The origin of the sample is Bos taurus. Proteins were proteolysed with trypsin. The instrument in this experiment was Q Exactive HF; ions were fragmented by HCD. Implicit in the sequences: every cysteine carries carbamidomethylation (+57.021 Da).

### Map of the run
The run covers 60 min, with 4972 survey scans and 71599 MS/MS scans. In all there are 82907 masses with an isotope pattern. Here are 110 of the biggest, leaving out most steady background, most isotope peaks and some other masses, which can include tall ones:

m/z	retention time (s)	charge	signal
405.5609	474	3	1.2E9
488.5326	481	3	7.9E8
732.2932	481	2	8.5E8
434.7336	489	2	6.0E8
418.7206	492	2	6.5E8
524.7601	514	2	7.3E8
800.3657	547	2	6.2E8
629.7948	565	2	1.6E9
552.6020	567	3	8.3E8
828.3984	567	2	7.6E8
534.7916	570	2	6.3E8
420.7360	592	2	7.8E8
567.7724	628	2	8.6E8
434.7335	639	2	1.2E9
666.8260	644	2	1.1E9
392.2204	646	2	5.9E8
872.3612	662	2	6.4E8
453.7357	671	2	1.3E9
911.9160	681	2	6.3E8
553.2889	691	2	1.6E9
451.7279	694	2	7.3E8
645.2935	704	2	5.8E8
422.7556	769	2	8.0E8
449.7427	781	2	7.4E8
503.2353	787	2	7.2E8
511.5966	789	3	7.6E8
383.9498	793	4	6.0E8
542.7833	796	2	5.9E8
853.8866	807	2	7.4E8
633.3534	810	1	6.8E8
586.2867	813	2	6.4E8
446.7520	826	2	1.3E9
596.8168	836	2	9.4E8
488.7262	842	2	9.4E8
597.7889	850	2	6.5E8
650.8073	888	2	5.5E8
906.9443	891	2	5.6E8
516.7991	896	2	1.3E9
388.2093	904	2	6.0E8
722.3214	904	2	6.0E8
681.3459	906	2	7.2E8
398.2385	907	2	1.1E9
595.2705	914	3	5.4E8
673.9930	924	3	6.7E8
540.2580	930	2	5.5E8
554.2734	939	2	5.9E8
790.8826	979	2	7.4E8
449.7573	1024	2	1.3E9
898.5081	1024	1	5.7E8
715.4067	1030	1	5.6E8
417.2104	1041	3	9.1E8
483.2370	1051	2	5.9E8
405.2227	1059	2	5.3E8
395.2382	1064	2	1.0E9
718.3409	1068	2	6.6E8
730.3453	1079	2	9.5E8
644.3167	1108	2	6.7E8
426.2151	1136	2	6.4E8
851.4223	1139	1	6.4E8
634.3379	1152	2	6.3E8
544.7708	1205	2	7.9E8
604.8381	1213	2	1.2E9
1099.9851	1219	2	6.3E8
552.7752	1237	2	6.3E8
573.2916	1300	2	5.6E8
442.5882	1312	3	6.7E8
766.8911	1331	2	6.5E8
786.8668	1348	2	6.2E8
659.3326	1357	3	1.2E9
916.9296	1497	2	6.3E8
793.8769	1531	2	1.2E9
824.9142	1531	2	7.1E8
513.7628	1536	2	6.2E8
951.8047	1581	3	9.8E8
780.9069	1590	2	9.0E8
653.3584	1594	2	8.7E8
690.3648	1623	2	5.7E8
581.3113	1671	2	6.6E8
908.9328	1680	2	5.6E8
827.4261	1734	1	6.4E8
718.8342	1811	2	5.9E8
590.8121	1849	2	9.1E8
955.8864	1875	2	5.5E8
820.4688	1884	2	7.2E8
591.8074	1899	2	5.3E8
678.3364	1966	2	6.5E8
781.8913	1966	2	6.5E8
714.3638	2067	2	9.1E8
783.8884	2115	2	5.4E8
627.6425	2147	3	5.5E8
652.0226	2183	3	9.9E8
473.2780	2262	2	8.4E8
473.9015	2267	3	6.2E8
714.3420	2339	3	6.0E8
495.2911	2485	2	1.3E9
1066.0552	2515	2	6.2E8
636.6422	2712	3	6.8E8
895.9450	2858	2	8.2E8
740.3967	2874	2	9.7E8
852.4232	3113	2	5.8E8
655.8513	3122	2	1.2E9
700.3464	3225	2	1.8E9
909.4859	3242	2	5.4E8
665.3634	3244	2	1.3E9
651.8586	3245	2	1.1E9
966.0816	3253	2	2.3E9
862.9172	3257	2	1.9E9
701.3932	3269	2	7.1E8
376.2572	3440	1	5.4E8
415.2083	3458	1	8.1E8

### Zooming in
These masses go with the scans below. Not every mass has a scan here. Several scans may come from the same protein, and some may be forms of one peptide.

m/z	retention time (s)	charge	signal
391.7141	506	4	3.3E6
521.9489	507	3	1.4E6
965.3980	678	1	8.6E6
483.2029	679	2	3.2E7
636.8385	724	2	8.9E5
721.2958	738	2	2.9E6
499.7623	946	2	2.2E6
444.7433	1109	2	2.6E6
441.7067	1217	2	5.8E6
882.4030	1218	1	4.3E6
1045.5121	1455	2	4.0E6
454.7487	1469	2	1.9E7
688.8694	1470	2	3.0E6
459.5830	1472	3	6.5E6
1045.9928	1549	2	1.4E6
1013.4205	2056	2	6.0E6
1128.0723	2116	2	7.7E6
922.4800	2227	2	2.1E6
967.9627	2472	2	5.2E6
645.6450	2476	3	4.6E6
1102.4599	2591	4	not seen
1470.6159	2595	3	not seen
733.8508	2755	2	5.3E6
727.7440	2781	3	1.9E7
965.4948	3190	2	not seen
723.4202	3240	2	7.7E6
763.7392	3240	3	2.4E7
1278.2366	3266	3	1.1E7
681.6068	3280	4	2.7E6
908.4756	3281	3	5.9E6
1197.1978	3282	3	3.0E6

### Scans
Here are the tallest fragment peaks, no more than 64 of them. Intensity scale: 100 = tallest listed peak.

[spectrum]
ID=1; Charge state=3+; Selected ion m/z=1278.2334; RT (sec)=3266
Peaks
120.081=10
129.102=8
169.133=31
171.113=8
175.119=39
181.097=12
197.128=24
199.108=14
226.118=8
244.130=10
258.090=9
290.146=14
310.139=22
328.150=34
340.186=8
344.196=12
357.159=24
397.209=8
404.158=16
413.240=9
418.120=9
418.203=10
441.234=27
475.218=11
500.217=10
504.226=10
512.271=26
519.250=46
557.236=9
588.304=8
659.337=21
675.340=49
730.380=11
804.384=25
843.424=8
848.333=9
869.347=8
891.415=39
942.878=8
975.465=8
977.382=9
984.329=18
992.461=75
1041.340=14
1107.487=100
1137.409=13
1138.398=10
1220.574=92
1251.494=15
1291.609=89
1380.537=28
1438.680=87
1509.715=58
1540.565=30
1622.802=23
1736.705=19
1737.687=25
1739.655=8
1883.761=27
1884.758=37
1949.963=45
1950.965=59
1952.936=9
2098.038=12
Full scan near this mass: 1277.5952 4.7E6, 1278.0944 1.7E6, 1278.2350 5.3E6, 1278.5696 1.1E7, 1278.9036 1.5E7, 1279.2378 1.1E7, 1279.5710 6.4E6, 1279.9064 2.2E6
Proposed sequence: DKCPCCYGPLECPVFPTELAFALDTSEGVTQDR (prob. 99%)
Assigned peaks:
* 175.119 = y(1)
* 290.146 = y(2)
* 418.203 = y(3)
* 519.250 = y(4)
* 675.340 = y(6)
* 804.384 = y(7)
* 891.415 = y(8)
* 992.461 = y(9)
* 1107.487 = y(10)
* 1220.574 = y(11)
* 1291.609 = y(12)
* 1438.680 = y(13)
* 1509.715 = y(14)
* 1622.802 = y(15)
* 975.465 = y(18)(2+)
* 244.130 = b(2)
* 404.158 = b(3)
* 984.329 = b(7)
* 1138.398 = b(9)
* 1251.494 = b(10)
* 1380.537 = b(11)
* 1540.565 = b(12)
* 1883.761 = b(15)
* 226.118 = b(2)-H2O
* 169.133 = int PV-CO
* 171.113 = int PT-CO
* 181.097 = int PT-H2O
* 197.128 = int PV
* 199.108 = int PT
* 258.090 = int CP
* 310.139 = int PTE-H2O
* 328.150 = int PTE
* 340.186 = int PLE
* 344.196 = int PVF
* 357.159 = int CPV
* 397.209 = int GPLE
* 418.120 = int CPC
* 441.234 = int PTEL
* 475.218 = int FPTE
* 500.217 = int PLEC
* 504.226 = int CPVF
* 512.271 = int PTELA
* 659.337 = int PTELAF
* 120.081 = Imm-F
* 1884.758 = b(15) 13C

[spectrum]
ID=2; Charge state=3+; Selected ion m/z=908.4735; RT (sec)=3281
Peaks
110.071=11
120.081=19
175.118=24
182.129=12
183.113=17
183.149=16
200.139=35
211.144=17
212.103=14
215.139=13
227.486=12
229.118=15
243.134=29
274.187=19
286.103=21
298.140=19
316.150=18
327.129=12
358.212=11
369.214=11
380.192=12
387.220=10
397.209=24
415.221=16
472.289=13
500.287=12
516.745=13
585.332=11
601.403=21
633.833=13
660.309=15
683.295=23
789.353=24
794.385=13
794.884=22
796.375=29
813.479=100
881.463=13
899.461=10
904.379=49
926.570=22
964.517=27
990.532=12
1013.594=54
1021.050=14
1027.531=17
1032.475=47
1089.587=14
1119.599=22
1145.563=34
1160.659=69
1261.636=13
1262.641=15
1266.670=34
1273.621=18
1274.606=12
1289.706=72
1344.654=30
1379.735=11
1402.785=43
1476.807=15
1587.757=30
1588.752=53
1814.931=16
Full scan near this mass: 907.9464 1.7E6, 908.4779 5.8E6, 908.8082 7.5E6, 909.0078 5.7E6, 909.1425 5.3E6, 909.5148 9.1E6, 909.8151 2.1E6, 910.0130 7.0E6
Proposed sequence: DSTIEHLLPLFLAQLKDECPEVR (prob. 99%)
Assigned peaks:
* 175.118 = y(1)
* 274.187 = y(2)
* 500.287 = y(4)
* 660.309 = y(5)
* 789.353 = y(6)
* 904.379 = y(7)
* 1032.475 = y(8)
* 516.745 = y(8)(2+)
* 1145.563 = y(9)
* 1273.621 = y(10)
* 1344.654 = y(11)
* 1814.931 = y(15)
* 964.517 = y(16)(2+)
* 1021.050 = y(17)(2+)
* 1089.587 = y(18)(2+)
* 683.295 = b(6)
* 796.375 = b(7)
* 1119.599 = b(10)
* 1266.670 = b(11)
* 633.833 = b(11)(2+)
* 1379.735 = b(12)
* 1587.757 = y(13)-NH3
* 794.385 = y(13)-NH3(2+)
* 899.461 = y(15)-NH3(2+)
* 286.103 = b(3)-H2O
* 358.212 = int PLF
* 380.192 = int IEH
* 110.071 = Imm-H
* 120.081 = Imm-F
* 794.884 = y(13)-NH3(2+) 13C
* 1588.752 = y(13)-NH3 13C
Probably co-isolated: LDSVIEFSIPDSLLIR [z=2] - b(2) 229.118, b(3) 316.150, y(5) 601.403, y(7) 813.479, y(9) 1013.594, y(10) 1160.659, y(11) 1289.706, y(12) 1402.785

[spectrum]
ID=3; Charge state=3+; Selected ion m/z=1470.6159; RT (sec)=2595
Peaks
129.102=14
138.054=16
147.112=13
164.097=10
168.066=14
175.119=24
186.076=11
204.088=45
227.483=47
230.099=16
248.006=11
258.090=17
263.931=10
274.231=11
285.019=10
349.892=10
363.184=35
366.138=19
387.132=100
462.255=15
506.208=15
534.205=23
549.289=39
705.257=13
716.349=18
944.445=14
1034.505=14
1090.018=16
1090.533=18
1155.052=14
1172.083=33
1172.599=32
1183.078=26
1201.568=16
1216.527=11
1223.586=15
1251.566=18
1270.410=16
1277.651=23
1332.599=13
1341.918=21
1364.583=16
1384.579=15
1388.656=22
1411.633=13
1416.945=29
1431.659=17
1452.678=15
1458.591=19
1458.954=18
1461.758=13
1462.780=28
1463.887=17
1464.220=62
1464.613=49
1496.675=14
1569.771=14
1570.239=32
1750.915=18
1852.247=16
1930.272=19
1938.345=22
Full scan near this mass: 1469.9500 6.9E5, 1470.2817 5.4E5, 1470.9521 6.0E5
Proposed sequence: CPEFGNCCEDFESLCGHEGFSHSSDAITKEELQSVSEK picked at isotope +3 (prob. 90%)
Assigned peaks:
* 147.112 = y(1)
* 363.184 = y(3)
* 462.255 = y(4)
* 549.289 = y(5)
* 1277.651 = y(11)
* 1461.758 = y(13)
* 1090.018 = y(20)(2+)
* 1251.566 = y(23)(2+)
* 1431.659 = y(26)(2+)
* 258.090 = b(2)
* 387.132 = b(3)
* 534.205 = b(4)
* 705.257 = b(6)
* 129.102 = y(1)-H2O
* 230.099 = a(2)
* 506.208 = a(4)

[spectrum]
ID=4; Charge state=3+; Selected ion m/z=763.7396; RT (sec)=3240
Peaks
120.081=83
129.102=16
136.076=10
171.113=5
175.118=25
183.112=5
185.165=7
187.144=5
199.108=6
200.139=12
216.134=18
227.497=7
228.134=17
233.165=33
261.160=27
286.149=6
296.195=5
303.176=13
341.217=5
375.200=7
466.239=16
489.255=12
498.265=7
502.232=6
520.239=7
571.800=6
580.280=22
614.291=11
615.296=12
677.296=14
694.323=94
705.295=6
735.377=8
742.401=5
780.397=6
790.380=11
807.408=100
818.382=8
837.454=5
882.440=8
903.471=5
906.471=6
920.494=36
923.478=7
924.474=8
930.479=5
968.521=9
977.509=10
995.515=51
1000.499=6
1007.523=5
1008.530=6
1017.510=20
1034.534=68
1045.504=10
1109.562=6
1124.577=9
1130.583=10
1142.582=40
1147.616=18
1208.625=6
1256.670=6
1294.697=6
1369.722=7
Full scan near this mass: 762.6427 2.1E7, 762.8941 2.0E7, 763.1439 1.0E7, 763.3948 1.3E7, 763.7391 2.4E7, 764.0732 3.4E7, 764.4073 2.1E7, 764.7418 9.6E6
Proposed sequence: LFSKPTYSAFLNLLNNYQR (prob. 99%)
Assigned peaks:
* 175.118 = y(1)
* 303.176 = y(2)
* 466.239 = y(3)
* 580.280 = y(4)
* 694.323 = y(5)
* 807.408 = y(6)
* 920.494 = y(7)
* 1034.534 = y(8)
* 1147.616 = y(9)
* 1294.697 = y(10)
* 261.160 = b(2)
* 837.454 = b(7)
* 924.474 = b(8)
* 995.515 = b(9)
* 498.265 = b(9)(2+)
* 1142.582 = b(10)
* 571.800 = b(10)(2+)
* 1369.722 = b(12)
* 286.149 = y(2)-NH3
* 677.296 = y(5)-NH3
* 790.380 = y(6)-NH3
* 903.471 = y(7)-NH3
* 1017.510 = y(8)-NH3
* 1130.583 = y(9)-NH3
* 906.471 = b(8)-H2O
* 977.509 = b(9)-H2O
* 489.255 = b(9)-H2O(2+)
* 1124.577 = b(10)-H2O
* 233.165 = a(2)
* 171.113 = int PT-CO
* 199.108 = int PT
* 200.139 = int LN-CO
* 216.134 = int SK
* 228.134 = int LN
* 341.217 = int LNL
* 375.200 = int FLN
* 520.239 = int PTYSA
* 120.081 = Imm-F
* 136.076 = Imm-Y

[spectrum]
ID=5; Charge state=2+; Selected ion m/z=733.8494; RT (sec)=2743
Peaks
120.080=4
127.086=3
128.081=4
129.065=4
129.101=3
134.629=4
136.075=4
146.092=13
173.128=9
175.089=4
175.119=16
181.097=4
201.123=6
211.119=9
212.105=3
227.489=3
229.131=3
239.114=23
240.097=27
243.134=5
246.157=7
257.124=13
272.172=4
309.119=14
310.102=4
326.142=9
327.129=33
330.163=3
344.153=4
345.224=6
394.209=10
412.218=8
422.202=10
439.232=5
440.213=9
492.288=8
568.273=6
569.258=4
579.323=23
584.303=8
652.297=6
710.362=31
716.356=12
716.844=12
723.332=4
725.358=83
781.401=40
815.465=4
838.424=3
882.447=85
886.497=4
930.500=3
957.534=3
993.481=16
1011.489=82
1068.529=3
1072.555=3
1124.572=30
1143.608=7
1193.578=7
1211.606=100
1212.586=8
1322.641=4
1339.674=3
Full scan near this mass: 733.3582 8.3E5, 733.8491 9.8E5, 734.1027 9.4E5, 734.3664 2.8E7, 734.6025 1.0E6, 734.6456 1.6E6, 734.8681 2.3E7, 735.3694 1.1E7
Proposed sequence: no peptide assigned

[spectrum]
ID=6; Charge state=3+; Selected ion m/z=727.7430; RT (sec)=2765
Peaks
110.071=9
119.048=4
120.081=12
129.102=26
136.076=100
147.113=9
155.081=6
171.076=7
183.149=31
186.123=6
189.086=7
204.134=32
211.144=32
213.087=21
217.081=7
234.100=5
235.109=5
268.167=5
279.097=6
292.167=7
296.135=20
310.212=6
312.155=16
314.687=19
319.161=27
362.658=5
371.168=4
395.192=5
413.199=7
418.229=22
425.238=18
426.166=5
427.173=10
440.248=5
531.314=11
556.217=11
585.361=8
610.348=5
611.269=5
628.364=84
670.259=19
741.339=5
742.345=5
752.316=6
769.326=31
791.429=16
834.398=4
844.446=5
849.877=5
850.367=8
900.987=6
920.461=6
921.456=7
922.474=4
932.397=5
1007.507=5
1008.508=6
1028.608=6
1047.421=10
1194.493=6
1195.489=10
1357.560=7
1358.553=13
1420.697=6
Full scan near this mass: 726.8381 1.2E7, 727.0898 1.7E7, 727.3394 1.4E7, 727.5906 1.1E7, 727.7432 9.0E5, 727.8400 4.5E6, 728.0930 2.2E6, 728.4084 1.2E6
Proposed sequence: IGPILDN[Deamidated]STLQSEVKPVLEK (prob. 55%); IGPILDNSTLQ[Deamidated]SEVKPVLEK (prob. 10%); IGPILDNSTLQSEVKPVLEK picked at isotope +1 (prob. 5%); other (prob. 30%)
Assigned peaks for the leading candidate:
* 147.113 = y(1)
* 585.361 = y(5)
* 1028.608 = y(9)
* 844.446 = y(15)(2+)
* 900.987 = y(16)(2+)
* 268.167 = b(3)
* 129.102 = y(1)-H2O

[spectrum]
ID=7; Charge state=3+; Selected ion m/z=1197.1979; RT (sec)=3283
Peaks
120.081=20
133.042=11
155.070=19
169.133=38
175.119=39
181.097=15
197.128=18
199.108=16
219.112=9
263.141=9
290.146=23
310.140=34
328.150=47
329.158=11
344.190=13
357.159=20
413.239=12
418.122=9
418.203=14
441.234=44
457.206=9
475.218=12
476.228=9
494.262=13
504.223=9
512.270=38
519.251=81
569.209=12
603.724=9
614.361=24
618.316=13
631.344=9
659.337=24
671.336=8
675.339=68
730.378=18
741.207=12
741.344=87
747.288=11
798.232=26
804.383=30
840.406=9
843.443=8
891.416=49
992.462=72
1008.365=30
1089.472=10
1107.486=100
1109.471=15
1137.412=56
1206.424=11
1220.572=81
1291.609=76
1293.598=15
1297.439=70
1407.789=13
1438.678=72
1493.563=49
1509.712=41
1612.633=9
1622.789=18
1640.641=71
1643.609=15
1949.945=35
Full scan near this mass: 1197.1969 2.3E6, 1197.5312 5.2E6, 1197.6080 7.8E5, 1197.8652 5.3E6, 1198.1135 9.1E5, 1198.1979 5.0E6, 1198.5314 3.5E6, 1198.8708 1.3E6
Compared with scan 1, this peptide measures about 243.11 Da lighter. Shared peaks include that scan's y(8), y(9), y(10), y(11), y(12), y(13), y(14) and y(15). Moved by the same mass: that scan's b(7) to 741.207 (b(5) here), b(10) to 1008.365 (b(8) here), b(11) to 1137.412 (b(9) here), b(12) to 1297.439 (b(10) here), b(15) to 1640.641 (b(13) here).
Proposed sequence: CPCCYGPLECPVFPTELAFALDTSEGVTQDR (prob. 98%)
Assigned peaks:
* 175.119 = y(1)
* 290.146 = y(2)
* 418.203 = y(3)
* 519.251 = y(4)
* 618.316 = y(5)
* 675.339 = y(6)
* 804.383 = y(7)
* 891.416 = y(8)
* 992.462 = y(9)
* 1107.486 = y(10)
* 1220.572 = y(11)
* 1291.609 = y(12)
* 1438.678 = y(13)
* 1509.712 = y(14)
* 1622.789 = y(15)
* 1949.945 = y(18)
* 418.122 = b(3)
* 741.207 = b(5)
* 798.232 = b(6)
* 1008.365 = b(8)
* 1137.412 = b(9)
* 1297.439 = b(10)
* 1493.563 = b(12)
* 1640.641 = b(13)
* 1089.472 = y(10)-H2O
* 133.042 = a(1)
* 1612.633 = a(13)
* 169.133 = int PV-CO
* 181.097 = int PT-H2O
* 197.128 = int PV
* 199.108 = int PT
* 219.112 = int AF
* 310.140 = int PTE-H2O
* 328.150 = int PTE
* 357.159 = int CPV
* 441.234 = int PTEL
* 475.218 = int FPTE
* 504.223 = int CPVF
* 512.270 = int PTELA
* 659.337 = int PTELAF
* 671.336 = int PVFPTE
* 120.081 = Imm-F

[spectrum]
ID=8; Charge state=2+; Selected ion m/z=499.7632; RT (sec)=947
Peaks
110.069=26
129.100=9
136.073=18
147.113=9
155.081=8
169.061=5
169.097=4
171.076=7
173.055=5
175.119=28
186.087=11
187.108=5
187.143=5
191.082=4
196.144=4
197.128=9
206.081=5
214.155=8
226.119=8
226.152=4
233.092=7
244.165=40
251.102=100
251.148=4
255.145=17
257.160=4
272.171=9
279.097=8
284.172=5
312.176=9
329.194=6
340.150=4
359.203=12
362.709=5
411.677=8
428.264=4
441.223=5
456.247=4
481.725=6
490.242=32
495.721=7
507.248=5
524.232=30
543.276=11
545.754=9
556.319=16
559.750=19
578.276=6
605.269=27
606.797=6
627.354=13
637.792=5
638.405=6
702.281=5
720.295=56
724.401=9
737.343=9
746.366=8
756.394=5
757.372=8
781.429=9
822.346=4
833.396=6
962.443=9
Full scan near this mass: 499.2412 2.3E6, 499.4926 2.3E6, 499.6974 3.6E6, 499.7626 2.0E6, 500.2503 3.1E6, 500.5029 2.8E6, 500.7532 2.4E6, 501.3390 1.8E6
Proposed sequence: QLDVSPDPK (prob. 90%)
Assigned peaks:
* 147.113 = y(1)
* 244.165 = y(2)
* 757.372 = y(7)
* 456.247 = b(4)
* 543.276 = b(5)
* 340.150 = b(3)-NH3
* 737.343 = b(7)-H2O
* 214.155 = a(2)
Probably co-isolated: DYDDMSPR [z=2] - y(1) 175.119, y(2) 272.171, b(2) 279.097, y(3) 359.203, y(4) 490.242, y(5) 605.269, y(6) 720.295

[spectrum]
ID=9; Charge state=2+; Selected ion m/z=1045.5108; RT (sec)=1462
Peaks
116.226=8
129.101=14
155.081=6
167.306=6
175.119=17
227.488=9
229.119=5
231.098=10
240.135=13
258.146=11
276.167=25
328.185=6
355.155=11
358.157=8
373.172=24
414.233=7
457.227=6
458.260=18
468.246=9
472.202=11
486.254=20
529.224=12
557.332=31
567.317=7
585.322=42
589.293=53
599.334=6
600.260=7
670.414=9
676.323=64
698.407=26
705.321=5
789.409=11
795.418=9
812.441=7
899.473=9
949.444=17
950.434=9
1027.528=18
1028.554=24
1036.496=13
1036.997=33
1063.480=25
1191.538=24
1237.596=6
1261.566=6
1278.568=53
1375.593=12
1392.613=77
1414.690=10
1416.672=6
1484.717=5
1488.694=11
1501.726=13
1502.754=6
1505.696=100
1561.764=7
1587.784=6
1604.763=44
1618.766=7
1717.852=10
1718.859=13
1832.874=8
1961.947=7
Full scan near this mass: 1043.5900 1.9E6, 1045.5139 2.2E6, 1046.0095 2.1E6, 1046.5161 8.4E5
Proposed sequence: KEDIVLNSQNCISPSETR (prob. 99%)
Assigned peaks:
* 175.119 = y(1)
* 276.167 = y(2)
* 589.293 = y(5)
* 676.323 = y(6)
* 789.409 = y(7)
* 949.444 = y(8)
* 1063.480 = y(9)
* 1191.538 = y(10)
* 1278.568 = y(11)
* 1392.613 = y(12)
* 1505.696 = y(13)
* 1604.763 = y(14)
* 1717.852 = y(15)
* 1832.874 = y(16)
* 258.146 = b(2)
* 373.172 = b(3)
* 486.254 = b(4)
* 585.322 = b(5)
* 698.407 = b(6)
* 812.441 = b(7)
* 899.473 = b(8)
* 1414.690 = b(12)
* 1501.726 = b(13)
* 1375.593 = y(12)-NH3
* 240.135 = b(2)-H2O
* 468.246 = b(4)-H2O
* 567.317 = b(5)-H2O
* 795.418 = b(7)-NH3
* 458.260 = a(4)
* 557.332 = a(5)
* 670.414 = a(6)
* 1036.496 = precursor-H2O(2+)
* 1036.997 = precursor-NH3(2+)
* 229.119 = int DI
* 231.098 = int ET
* 328.185 = int DIV
* 358.157 = int EDI
* 414.233 = int VLNS
* 457.227 = int EDIV
* 1718.859 = y(15) 13C

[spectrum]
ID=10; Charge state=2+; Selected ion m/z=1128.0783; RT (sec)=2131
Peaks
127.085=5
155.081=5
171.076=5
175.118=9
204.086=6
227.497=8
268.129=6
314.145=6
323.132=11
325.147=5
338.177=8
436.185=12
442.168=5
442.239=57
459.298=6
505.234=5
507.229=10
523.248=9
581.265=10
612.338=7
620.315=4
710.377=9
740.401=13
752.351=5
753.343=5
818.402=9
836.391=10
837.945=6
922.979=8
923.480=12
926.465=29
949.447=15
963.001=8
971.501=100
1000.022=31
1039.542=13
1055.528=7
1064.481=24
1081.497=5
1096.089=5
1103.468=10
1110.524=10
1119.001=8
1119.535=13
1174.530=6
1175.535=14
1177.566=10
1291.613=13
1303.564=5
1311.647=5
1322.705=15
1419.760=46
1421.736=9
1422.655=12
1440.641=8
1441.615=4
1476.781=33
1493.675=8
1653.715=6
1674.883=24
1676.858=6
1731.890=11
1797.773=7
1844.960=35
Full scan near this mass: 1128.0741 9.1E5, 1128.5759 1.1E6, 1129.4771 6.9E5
Proposed sequence: GAQGPP[Oxidation]GPTGPP[Oxidation]GLIGEQGIP[Oxidation]GPR (prob. 70%); other (prob. 30%)
Assigned peaks:
* 175.118 = y(1)
* 442.239 = y(4)
* 612.338 = y(6)
* 740.401 = y(7)
* 926.465 = y(9)
* 1039.542 = y(10)
* 1322.705 = y(13)
* 1419.760 = y(14)
* 710.377 = y(14)(2+)
* 1476.781 = y(15)
* 1674.883 = y(17)
* 837.945 = y(17)(2+)
* 1731.890 = y(18)
* 1844.960 = y(19)
* 922.979 = y(19)(2+)
* 971.501 = y(20)(2+)
* 1000.022 = y(21)(2+)
* 314.145 = b(4)
* 581.265 = b(7)
* 836.391 = b(10)
* 963.001 = y(20)-NH3(2+)
* 1055.528 = y(22)-NH3(2+)
* 507.229 = b(6)-NH3
* 1311.647 = b(15)-H2O
* 127.085 = int GP-CO
* 155.081 = int GP
* 171.076 = int P[Oxidation]G
* 268.129 = int GPP[Oxidation]
* 325.147 = int GPP[Oxidation]G
* 523.248 = int PP[Oxidation]GPTG
* 923.480 = y(19)(2+) 13C

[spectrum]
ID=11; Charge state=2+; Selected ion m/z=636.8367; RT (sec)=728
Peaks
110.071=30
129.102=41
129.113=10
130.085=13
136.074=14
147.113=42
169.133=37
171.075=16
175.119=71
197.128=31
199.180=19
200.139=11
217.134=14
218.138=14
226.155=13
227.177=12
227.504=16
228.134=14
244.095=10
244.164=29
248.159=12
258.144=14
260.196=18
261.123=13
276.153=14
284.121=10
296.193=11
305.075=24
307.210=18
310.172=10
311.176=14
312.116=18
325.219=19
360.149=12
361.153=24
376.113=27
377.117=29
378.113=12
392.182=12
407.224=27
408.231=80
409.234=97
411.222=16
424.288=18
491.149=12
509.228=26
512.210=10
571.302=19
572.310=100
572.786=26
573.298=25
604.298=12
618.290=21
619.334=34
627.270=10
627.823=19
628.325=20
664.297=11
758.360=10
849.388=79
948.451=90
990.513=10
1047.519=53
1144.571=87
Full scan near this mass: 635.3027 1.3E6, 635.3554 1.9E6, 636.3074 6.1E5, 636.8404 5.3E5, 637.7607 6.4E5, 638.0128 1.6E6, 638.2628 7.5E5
Proposed sequence: KPVVGQCTIDR (prob. 99%)
Assigned peaks:
* 175.119 = y(1)
* 664.297 = y(5)
* 849.388 = y(7)
* 948.451 = y(8)
* 1047.519 = y(9)
* 1144.571 = y(10)
* 572.786 = y(10)(2+)
* 226.155 = b(2)
* 325.219 = b(3)
* 424.288 = b(4)
* 307.210 = b(3)-H2O
* 627.823 = precursor-H2O(2+)
* 628.325 = precursor-NH3(2+)
* 296.193 = int PVV
* 129.113 = Imm-R

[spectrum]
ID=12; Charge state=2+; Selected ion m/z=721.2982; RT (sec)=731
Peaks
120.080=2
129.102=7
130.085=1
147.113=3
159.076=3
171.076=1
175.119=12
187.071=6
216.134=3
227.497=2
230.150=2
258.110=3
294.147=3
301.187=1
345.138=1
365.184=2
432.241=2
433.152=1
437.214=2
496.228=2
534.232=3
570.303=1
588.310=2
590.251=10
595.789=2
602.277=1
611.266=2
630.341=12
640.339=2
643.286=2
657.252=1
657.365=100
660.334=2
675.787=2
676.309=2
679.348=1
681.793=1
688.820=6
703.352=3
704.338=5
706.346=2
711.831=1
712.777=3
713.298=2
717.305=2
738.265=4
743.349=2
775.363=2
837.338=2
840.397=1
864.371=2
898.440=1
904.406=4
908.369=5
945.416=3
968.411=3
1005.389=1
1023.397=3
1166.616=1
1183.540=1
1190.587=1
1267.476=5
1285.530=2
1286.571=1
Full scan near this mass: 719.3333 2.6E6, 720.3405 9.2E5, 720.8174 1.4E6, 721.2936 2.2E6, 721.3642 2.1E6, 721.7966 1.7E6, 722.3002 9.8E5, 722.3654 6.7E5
Proposed sequence: FDRDAVCQCDR (prob. 99%)
Assigned peaks:
* 175.119 = y(1)
* 738.265 = y(5)
* 837.338 = y(6)
* 908.369 = y(7)
* 1023.397 = y(8)
* 590.251 = y(9)(2+)
* 534.232 = b(4)
* 704.338 = b(6)
* 864.371 = b(7)
* 1267.476 = b(10)
* 433.152 = y(3)-NH3
* 1005.389 = y(8)-H2O
* 712.777 = precursor-NH3(2+)
* 120.080 = Imm-F

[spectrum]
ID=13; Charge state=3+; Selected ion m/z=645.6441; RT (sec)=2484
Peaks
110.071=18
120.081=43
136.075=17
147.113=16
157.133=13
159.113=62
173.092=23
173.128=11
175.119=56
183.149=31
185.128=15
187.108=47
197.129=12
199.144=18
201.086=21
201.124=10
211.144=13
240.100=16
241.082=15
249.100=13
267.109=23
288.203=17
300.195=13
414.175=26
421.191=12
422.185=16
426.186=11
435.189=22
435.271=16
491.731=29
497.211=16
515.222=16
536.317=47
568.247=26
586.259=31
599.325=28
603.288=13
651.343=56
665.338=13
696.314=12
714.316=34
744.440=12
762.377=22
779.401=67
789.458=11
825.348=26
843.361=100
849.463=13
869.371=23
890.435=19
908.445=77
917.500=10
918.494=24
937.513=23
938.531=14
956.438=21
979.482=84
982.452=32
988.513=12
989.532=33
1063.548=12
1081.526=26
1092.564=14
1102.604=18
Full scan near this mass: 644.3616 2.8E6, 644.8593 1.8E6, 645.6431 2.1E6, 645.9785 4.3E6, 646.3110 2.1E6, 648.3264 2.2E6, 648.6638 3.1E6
Proposed sequence: EHFTAQELAEQDTFLR (prob. 99%)
Assigned peaks:
* 175.119 = y(1)
* 288.203 = y(2)
* 435.271 = y(3)
* 536.317 = y(4)
* 651.343 = y(5)
* 779.401 = y(6)
* 908.445 = y(7)
* 979.482 = y(8)
* 1092.564 = y(9)
* 267.109 = b(2)
* 414.175 = b(3)
* 515.222 = b(4)
* 586.259 = b(5)
* 714.316 = b(6)
* 843.361 = b(7)
* 422.185 = b(7)(2+)
* 956.438 = b(8)
* 762.377 = y(6)-NH3
* 890.435 = y(7)-H2O
* 249.100 = b(2)-H2O
* 497.211 = b(4)-H2O
* 568.247 = b(5)-H2O
* 696.314 = b(6)-H2O
* 825.348 = b(7)-H2O
* 157.133 = int LA-CO
* 173.092 = int TA
* 185.128 = int LA
* 201.086 = int AE
* 110.071 = Imm-H
* 120.081 = Imm-F

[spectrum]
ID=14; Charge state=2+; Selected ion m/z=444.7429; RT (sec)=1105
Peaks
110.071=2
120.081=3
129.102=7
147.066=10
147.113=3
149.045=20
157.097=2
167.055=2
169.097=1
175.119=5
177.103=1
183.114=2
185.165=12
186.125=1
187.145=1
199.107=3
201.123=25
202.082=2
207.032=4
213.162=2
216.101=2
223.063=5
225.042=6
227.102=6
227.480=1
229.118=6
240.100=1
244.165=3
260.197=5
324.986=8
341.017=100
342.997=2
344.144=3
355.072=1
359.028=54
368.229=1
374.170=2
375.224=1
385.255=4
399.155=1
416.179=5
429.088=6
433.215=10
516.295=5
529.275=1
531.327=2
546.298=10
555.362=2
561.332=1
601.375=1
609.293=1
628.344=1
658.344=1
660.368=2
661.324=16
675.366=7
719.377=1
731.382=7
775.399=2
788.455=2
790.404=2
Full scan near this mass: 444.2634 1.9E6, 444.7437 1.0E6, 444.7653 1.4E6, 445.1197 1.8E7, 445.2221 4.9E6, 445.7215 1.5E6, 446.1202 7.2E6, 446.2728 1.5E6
Proposed sequence: LDEGLVSR (prob. 75%); other (prob. 25%)
Assigned peaks:
* 175.119 = y(1)
* 531.327 = y(5)
* 660.368 = y(6)
* 775.399 = y(7)
* 229.118 = b(2)
* 201.123 = a(2)

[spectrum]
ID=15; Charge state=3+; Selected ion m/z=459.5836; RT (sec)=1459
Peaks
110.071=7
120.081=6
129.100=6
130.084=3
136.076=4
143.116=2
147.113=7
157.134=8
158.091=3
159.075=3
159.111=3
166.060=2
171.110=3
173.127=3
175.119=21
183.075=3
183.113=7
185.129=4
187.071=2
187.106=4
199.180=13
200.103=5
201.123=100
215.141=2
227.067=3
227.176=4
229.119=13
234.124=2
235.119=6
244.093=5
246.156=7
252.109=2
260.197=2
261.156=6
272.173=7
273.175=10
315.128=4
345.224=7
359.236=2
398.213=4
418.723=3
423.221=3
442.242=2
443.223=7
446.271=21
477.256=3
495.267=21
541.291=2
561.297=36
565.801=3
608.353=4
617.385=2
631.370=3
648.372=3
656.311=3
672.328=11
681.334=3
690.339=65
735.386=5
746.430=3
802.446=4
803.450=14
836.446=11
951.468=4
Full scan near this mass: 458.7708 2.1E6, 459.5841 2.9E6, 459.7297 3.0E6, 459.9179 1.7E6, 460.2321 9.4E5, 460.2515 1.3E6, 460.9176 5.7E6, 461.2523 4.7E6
Proposed sequence: ILAQDPMLPHNK (prob. 99%)
Assigned peaks:
* 147.113 = y(1)
* 261.156 = y(2)
* 398.213 = y(3)
* 495.267 = y(4)
* 608.353 = y(5)
* 836.446 = y(7)
* 418.723 = y(7)(2+)
* 951.468 = y(8)
* 227.176 = b(2)
* 541.291 = b(5)
* 130.084 = y(1)-NH3
* 477.256 = y(4)-H2O
* 199.180 = a(2)
* 110.071 = Imm-H

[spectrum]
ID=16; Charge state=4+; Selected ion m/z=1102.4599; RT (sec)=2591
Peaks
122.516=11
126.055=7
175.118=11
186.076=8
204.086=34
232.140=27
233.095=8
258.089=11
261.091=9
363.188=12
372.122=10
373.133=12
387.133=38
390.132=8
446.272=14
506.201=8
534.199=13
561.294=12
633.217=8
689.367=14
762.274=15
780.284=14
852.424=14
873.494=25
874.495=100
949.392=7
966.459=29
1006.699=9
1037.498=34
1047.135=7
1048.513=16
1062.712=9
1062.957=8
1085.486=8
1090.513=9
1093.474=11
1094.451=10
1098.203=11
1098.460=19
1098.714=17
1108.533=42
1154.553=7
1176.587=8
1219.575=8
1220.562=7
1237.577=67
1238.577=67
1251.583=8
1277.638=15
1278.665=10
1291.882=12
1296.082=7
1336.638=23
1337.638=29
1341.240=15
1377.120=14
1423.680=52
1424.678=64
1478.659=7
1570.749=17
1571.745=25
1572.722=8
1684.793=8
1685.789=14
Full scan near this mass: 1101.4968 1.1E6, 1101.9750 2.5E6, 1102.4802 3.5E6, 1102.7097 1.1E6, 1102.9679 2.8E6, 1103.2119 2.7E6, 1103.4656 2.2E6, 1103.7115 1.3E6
Proposed sequence: CPEFGNCCEDFESLCGHEGFSHSSDAITKEELQSVSEK (prob. 60%); other (prob. 40%)
Assigned peaks:
* 363.188 = y(3)
* 1048.513 = y(9)
* 1277.638 = y(11)
* 1154.553 = y(21)(2+)
* 1251.583 = y(23)(2+)
* 1291.882 = y(34)(3+)
* 258.089 = b(2)
* 387.133 = b(3)
* 534.199 = b(4)
* 1098.203 = precursor-NH3(4+)
* 1098.460 = precursor-NH3(4+) 13C
* 1098.714 = precursor-NH3(4+) 13C2
Probably co-isolated: EMEENFSVEAANYQDTIGR [z=2] - y(1) 175.118, y(2) 232.140, b(2) 261.091, b(3) 390.132, y(4) 446.272, y(5) 561.294, b(5) 633.217, b(6) 780.284, y(7) 852.424, y(8) 966.459, y(9) 1037.498, y(10) 1108.533, y(11) 1237.577, y(12) 1336.638, y(13) 1423.680, y(14) 1570.749, y(15) 1684.793

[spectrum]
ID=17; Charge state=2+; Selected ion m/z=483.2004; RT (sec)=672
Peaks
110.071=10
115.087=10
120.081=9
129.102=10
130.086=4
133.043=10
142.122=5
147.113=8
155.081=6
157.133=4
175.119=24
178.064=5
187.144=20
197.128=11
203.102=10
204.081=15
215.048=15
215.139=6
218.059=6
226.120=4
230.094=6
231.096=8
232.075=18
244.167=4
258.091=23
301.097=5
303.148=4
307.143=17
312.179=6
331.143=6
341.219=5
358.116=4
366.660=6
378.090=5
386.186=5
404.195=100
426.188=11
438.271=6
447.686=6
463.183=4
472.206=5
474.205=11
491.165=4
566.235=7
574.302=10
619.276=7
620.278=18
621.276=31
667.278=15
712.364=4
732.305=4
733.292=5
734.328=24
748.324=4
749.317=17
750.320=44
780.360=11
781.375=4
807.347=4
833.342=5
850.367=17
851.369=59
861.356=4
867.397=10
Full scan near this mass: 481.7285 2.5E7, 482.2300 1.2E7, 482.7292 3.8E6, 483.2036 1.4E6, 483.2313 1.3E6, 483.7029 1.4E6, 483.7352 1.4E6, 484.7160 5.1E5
Proposed sequence: ACCGIPCK (prob. 99%)
Assigned peaks:
* 147.113 = y(1)
* 307.143 = y(2)
* 404.195 = y(3)
* 574.302 = y(5)
* 734.328 = y(6)
* 447.686 = y(7)(2+)
* 232.075 = b(2)
* 129.102 = y(1)-H2O
* 130.086 = y(1)-NH3
* 386.186 = y(3)-H2O
* 204.081 = a(2)
* 331.143 = int CGI
* 378.090 = int CCG
* 133.043 = Imm-C(cam)

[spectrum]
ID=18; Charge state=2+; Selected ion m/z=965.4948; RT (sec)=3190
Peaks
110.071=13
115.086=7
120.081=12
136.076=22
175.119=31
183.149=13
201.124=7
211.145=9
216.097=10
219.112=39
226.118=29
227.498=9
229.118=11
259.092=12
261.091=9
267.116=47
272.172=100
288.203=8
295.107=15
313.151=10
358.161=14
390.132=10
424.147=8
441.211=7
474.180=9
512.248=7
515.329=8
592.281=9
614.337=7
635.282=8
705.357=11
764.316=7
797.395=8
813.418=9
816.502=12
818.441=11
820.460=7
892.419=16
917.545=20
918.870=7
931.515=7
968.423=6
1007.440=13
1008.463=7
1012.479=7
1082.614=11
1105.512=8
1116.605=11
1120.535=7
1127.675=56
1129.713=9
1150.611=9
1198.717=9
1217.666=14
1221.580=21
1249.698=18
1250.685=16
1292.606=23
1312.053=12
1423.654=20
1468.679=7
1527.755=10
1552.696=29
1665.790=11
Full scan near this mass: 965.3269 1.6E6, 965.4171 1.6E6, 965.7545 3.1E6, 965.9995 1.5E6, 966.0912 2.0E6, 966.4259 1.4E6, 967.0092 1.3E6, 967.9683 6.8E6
Proposed sequence: LDELNQTGQILLEQMGK (prob. 90%)
Assigned peaks:
* 592.281 = y(5)
* 705.357 = y(6)
* 818.441 = y(7)
* 931.515 = y(8)
* 1116.605 = y(10)
* 1217.666 = y(11)
* 229.118 = b(2)
* 358.161 = b(3)
* 201.124 = a(2)

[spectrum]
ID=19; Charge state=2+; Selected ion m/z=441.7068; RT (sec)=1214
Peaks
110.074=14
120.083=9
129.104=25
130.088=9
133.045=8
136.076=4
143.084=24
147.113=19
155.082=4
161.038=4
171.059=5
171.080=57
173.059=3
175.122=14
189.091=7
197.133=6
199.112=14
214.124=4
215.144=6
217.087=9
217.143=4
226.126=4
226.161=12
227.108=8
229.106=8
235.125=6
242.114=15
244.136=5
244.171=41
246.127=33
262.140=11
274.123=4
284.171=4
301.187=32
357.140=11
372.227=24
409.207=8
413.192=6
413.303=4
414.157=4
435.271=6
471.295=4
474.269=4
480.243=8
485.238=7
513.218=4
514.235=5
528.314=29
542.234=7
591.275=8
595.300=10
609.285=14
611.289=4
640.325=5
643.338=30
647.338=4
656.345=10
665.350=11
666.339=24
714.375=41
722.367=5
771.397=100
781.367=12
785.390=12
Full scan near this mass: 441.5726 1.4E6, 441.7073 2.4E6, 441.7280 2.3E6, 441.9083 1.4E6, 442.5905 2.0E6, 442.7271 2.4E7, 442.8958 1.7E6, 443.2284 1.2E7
Proposed sequence: CLEAFDK (prob. 99%)
Assigned peaks:
* 147.113 = y(1)
* 262.140 = y(2)
* 409.207 = y(3)
* 480.243 = y(4)
* 609.285 = y(5)
* 722.367 = y(6)
* 274.123 = b(2)
* 130.088 = y(1)-NH3
* 591.275 = y(5)-H2O
* 133.045 = a(1)
* 246.127 = a(2)
* 120.083 = Imm-F

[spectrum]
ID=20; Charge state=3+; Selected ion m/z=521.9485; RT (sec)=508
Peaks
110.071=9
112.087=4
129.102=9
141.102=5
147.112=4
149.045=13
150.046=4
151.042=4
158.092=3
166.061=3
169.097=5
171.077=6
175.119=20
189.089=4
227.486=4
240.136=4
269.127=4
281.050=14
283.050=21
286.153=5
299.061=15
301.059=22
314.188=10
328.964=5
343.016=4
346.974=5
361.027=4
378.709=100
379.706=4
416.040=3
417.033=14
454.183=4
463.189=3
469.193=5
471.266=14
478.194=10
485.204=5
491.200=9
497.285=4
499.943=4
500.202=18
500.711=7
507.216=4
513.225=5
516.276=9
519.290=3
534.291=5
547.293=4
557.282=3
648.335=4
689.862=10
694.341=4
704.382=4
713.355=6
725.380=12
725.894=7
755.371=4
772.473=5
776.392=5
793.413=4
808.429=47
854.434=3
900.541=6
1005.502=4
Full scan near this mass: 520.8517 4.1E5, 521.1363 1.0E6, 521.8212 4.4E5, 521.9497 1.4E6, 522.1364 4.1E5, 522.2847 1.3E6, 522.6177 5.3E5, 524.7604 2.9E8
Proposed sequence: PAATRPVDERPAAGR (prob. 99%)
Assigned peaks:
* 175.119 = y(1)
* 471.266 = y(5)
* 314.188 = y(6)(2+)
* 378.709 = y(7)(2+)
* 534.291 = y(10)(2+)
* 169.097 = b(2)
* 240.136 = b(3)
* 497.285 = b(5)
* 808.429 = b(8)
* 547.293 = b(10)(2+)
* 158.092 = y(1)-NH3
* 286.153 = y(3)-NH3
* 689.862 = y(13)-NH3(2+)
* 725.380 = y(14)-NH3(2+)
* 141.102 = a(2)
* 516.276 = precursor-NH3(3+)
* 112.087 = Imm-R-NH3

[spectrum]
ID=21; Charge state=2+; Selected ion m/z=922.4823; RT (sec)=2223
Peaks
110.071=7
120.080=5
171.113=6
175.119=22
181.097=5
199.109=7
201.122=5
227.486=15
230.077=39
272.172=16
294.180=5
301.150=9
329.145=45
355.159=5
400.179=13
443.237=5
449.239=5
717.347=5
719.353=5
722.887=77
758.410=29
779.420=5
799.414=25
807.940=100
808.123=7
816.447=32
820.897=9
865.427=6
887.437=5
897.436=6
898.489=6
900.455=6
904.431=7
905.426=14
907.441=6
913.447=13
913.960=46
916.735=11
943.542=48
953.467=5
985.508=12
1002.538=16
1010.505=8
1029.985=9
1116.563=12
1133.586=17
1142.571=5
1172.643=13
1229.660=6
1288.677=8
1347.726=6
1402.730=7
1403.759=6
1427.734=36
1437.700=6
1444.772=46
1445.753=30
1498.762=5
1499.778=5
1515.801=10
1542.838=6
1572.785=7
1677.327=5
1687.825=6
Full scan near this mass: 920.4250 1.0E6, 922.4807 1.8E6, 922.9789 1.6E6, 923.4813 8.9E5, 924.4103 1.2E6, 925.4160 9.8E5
Proposed sequence: NDVAPTLMSVPQYRPR (prob. 99%)
Assigned peaks:
* 175.119 = y(1)
* 272.172 = y(2)
* 816.447 = y(6)
* 1002.538 = y(8)
* 1133.586 = y(9)
* 1347.726 = y(11)
* 1444.772 = y(12)
* 722.887 = y(12)(2+)
* 1515.801 = y(13)
* 758.410 = y(13)(2+)
* 807.940 = y(14)(2+)
* 230.077 = b(2)
* 329.145 = b(3)
* 400.179 = b(4)
* 1572.785 = b(14)
* 799.414 = y(6)-NH3
* 898.489 = y(7)-NH3
* 985.508 = y(8)-NH3
* 1116.563 = y(9)-NH3
* 1229.660 = y(10)-NH3
* 1427.734 = y(12)-NH3
* 1498.762 = y(13)-NH3
* 1010.505 = b(10)-H2O
* 301.150 = a(3)
* 913.960 = precursor-NH3(2+)
* 171.113 = int VA
* 181.097 = int PT-H2O
* 199.109 = int PT
* 1499.778 = y(13)-NH3 13C

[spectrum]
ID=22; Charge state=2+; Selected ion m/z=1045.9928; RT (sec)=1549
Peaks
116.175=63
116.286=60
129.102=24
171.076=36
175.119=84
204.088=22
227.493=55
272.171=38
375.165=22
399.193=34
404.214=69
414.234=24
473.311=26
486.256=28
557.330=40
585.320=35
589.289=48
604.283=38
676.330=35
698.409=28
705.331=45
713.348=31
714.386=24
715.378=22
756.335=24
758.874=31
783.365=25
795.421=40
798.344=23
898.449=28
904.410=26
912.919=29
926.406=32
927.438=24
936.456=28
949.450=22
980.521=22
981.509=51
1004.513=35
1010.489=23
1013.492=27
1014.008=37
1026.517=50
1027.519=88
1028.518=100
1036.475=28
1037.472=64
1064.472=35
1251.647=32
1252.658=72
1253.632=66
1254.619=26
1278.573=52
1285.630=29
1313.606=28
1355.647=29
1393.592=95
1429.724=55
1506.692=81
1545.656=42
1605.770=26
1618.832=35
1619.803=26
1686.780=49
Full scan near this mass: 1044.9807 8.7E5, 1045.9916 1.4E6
Relative to scan 9, the neutral mass is about 0.96 Da heavier. Recurring here: that scan's b(4), b(5), b(6), y(1), y(5), y(6), y(8) and y(11). Moved by the same mass: that scan's y(12) to 1393.592, y(13) to 1506.692.
Proposed sequence: KEDIVLN[Deamidated]SQNCISPSETR (prob. 80%); KEDIVLNSQN[Deamidated]CISPSETR (prob. 10%)
The peaks do not settle the modification site.
Assigned peaks for the leading candidate:
* 175.119 = y(1)
* 589.289 = y(5)
* 676.330 = y(6)
* 949.450 = y(8)
* 1278.573 = y(11)
* 1393.592 = y(12)
* 1506.692 = y(13)
* 1605.770 = y(14)
* 486.256 = b(4)
* 585.320 = b(5)
* 698.409 = b(6)
* 1028.518 = b(9)
* 1686.780 = b(15)
* 795.421 = b(7)-H2O
* 557.330 = a(5)
* 1037.472 = precursor-NH3(2+)

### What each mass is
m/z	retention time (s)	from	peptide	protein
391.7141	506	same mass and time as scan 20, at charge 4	PAATRPVDERPAAGR	COL6A3
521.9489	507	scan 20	PAATRPVDERPAAGR	COL6A3
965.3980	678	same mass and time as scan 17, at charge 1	ACCGIPCK	COL6A3
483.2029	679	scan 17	ACCGIPCK	COL6A3
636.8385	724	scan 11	KPVVGQCTIDR	MYOF
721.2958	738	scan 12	FDRDAVCQCDR	ENDOU
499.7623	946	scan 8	QLDVSPDPK	COL6A3
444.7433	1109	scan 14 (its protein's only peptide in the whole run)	LDEGLVSR (uncertain)	CIST1, if the peptide is right (rests on one peptide)
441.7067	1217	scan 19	CLEAFDK	ENDOU
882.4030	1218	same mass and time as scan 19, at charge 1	CLEAFDK	ENDOU
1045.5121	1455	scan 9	KEDIVLNSQNCISPSETR	ENDOU
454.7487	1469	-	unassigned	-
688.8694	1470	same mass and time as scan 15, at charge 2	ILAQDPMLPHNK	a variant or close relative of CDH1
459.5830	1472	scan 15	ILAQDPMLPHNK	a variant or close relative of CDH1
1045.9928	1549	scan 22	KEDIVLN[Deamidated]SQNCISPSETR (site uncertain)	ENDOU
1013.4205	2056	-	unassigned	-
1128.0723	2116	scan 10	GAQGPP[Oxidation]GPTGPP[Oxidation]GLIGEQGIP[Oxidation]GPR (uncertain)	COL6A3, if the peptide is right
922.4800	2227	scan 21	NDVAPTLMSVPQYRPR	CDH1
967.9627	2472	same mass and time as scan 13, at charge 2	EHFTAQELAEQDTFLR	ENDOU
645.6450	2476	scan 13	EHFTAQELAEQDTFLR	ENDOU
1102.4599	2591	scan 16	CPEFGNCCEDFESLCGHEGFSHSSDAITKEELQSVSEK (uncertain)	ENDOU, if the peptide is right
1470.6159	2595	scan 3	CPEFGNCCEDFESLCGHEGFSHSSDAITKEELQSVSEK picked at isotope +3	ENDOU
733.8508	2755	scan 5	unassigned	-
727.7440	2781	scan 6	IGPILDN[Deamidated]STLQSEVKPVLEK (uncertain)	PPP2R1A, if the peptide is right
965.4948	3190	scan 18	LDELNQTGQILLEQMGK	UTRN
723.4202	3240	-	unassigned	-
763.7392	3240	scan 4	LFSKPTYSAFLNLLNNYQR	ENDOU
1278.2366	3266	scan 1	DKCPCCYGPLECPVFPTELAFALDTSEGVTQDR	COL6A3
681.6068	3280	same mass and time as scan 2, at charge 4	DSTIEHLLPLFLAQLKDECPEVR	PPP2R1A
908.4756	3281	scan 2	DSTIEHLLPLFLAQLKDECPEVR	PPP2R1A
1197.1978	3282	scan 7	CPCCYGPLECPVFPTELAFALDTSEGVTQDR	COL6A3

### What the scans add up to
- Scans 1, 7, 8, 17 and 20: 5 peptides of Collagen type VI alpha 3 chain (COL6A3, A0AAA9TAB4). These scans cover residues 1857-1864, 2214-2246, 2477-2485 and 2723-2737 of its 3061 residues. Scan 10 may belong here too.
- Scans 3, 4, 9, 12, 13, 19 and 22: 6 peptides of Uridylate-specific endoribonuclease (ENDOU, A6QLQ8). These scans cover residues 32-42, 96-102, 112-149, 160-177, 195-213 and 219-234 of its 413 residues. Scan 16 may belong here too.
- Scans 15 and 21: 2 peptides of Cadherin-1 (CDH1, Q6R8F2) or of its close relatives.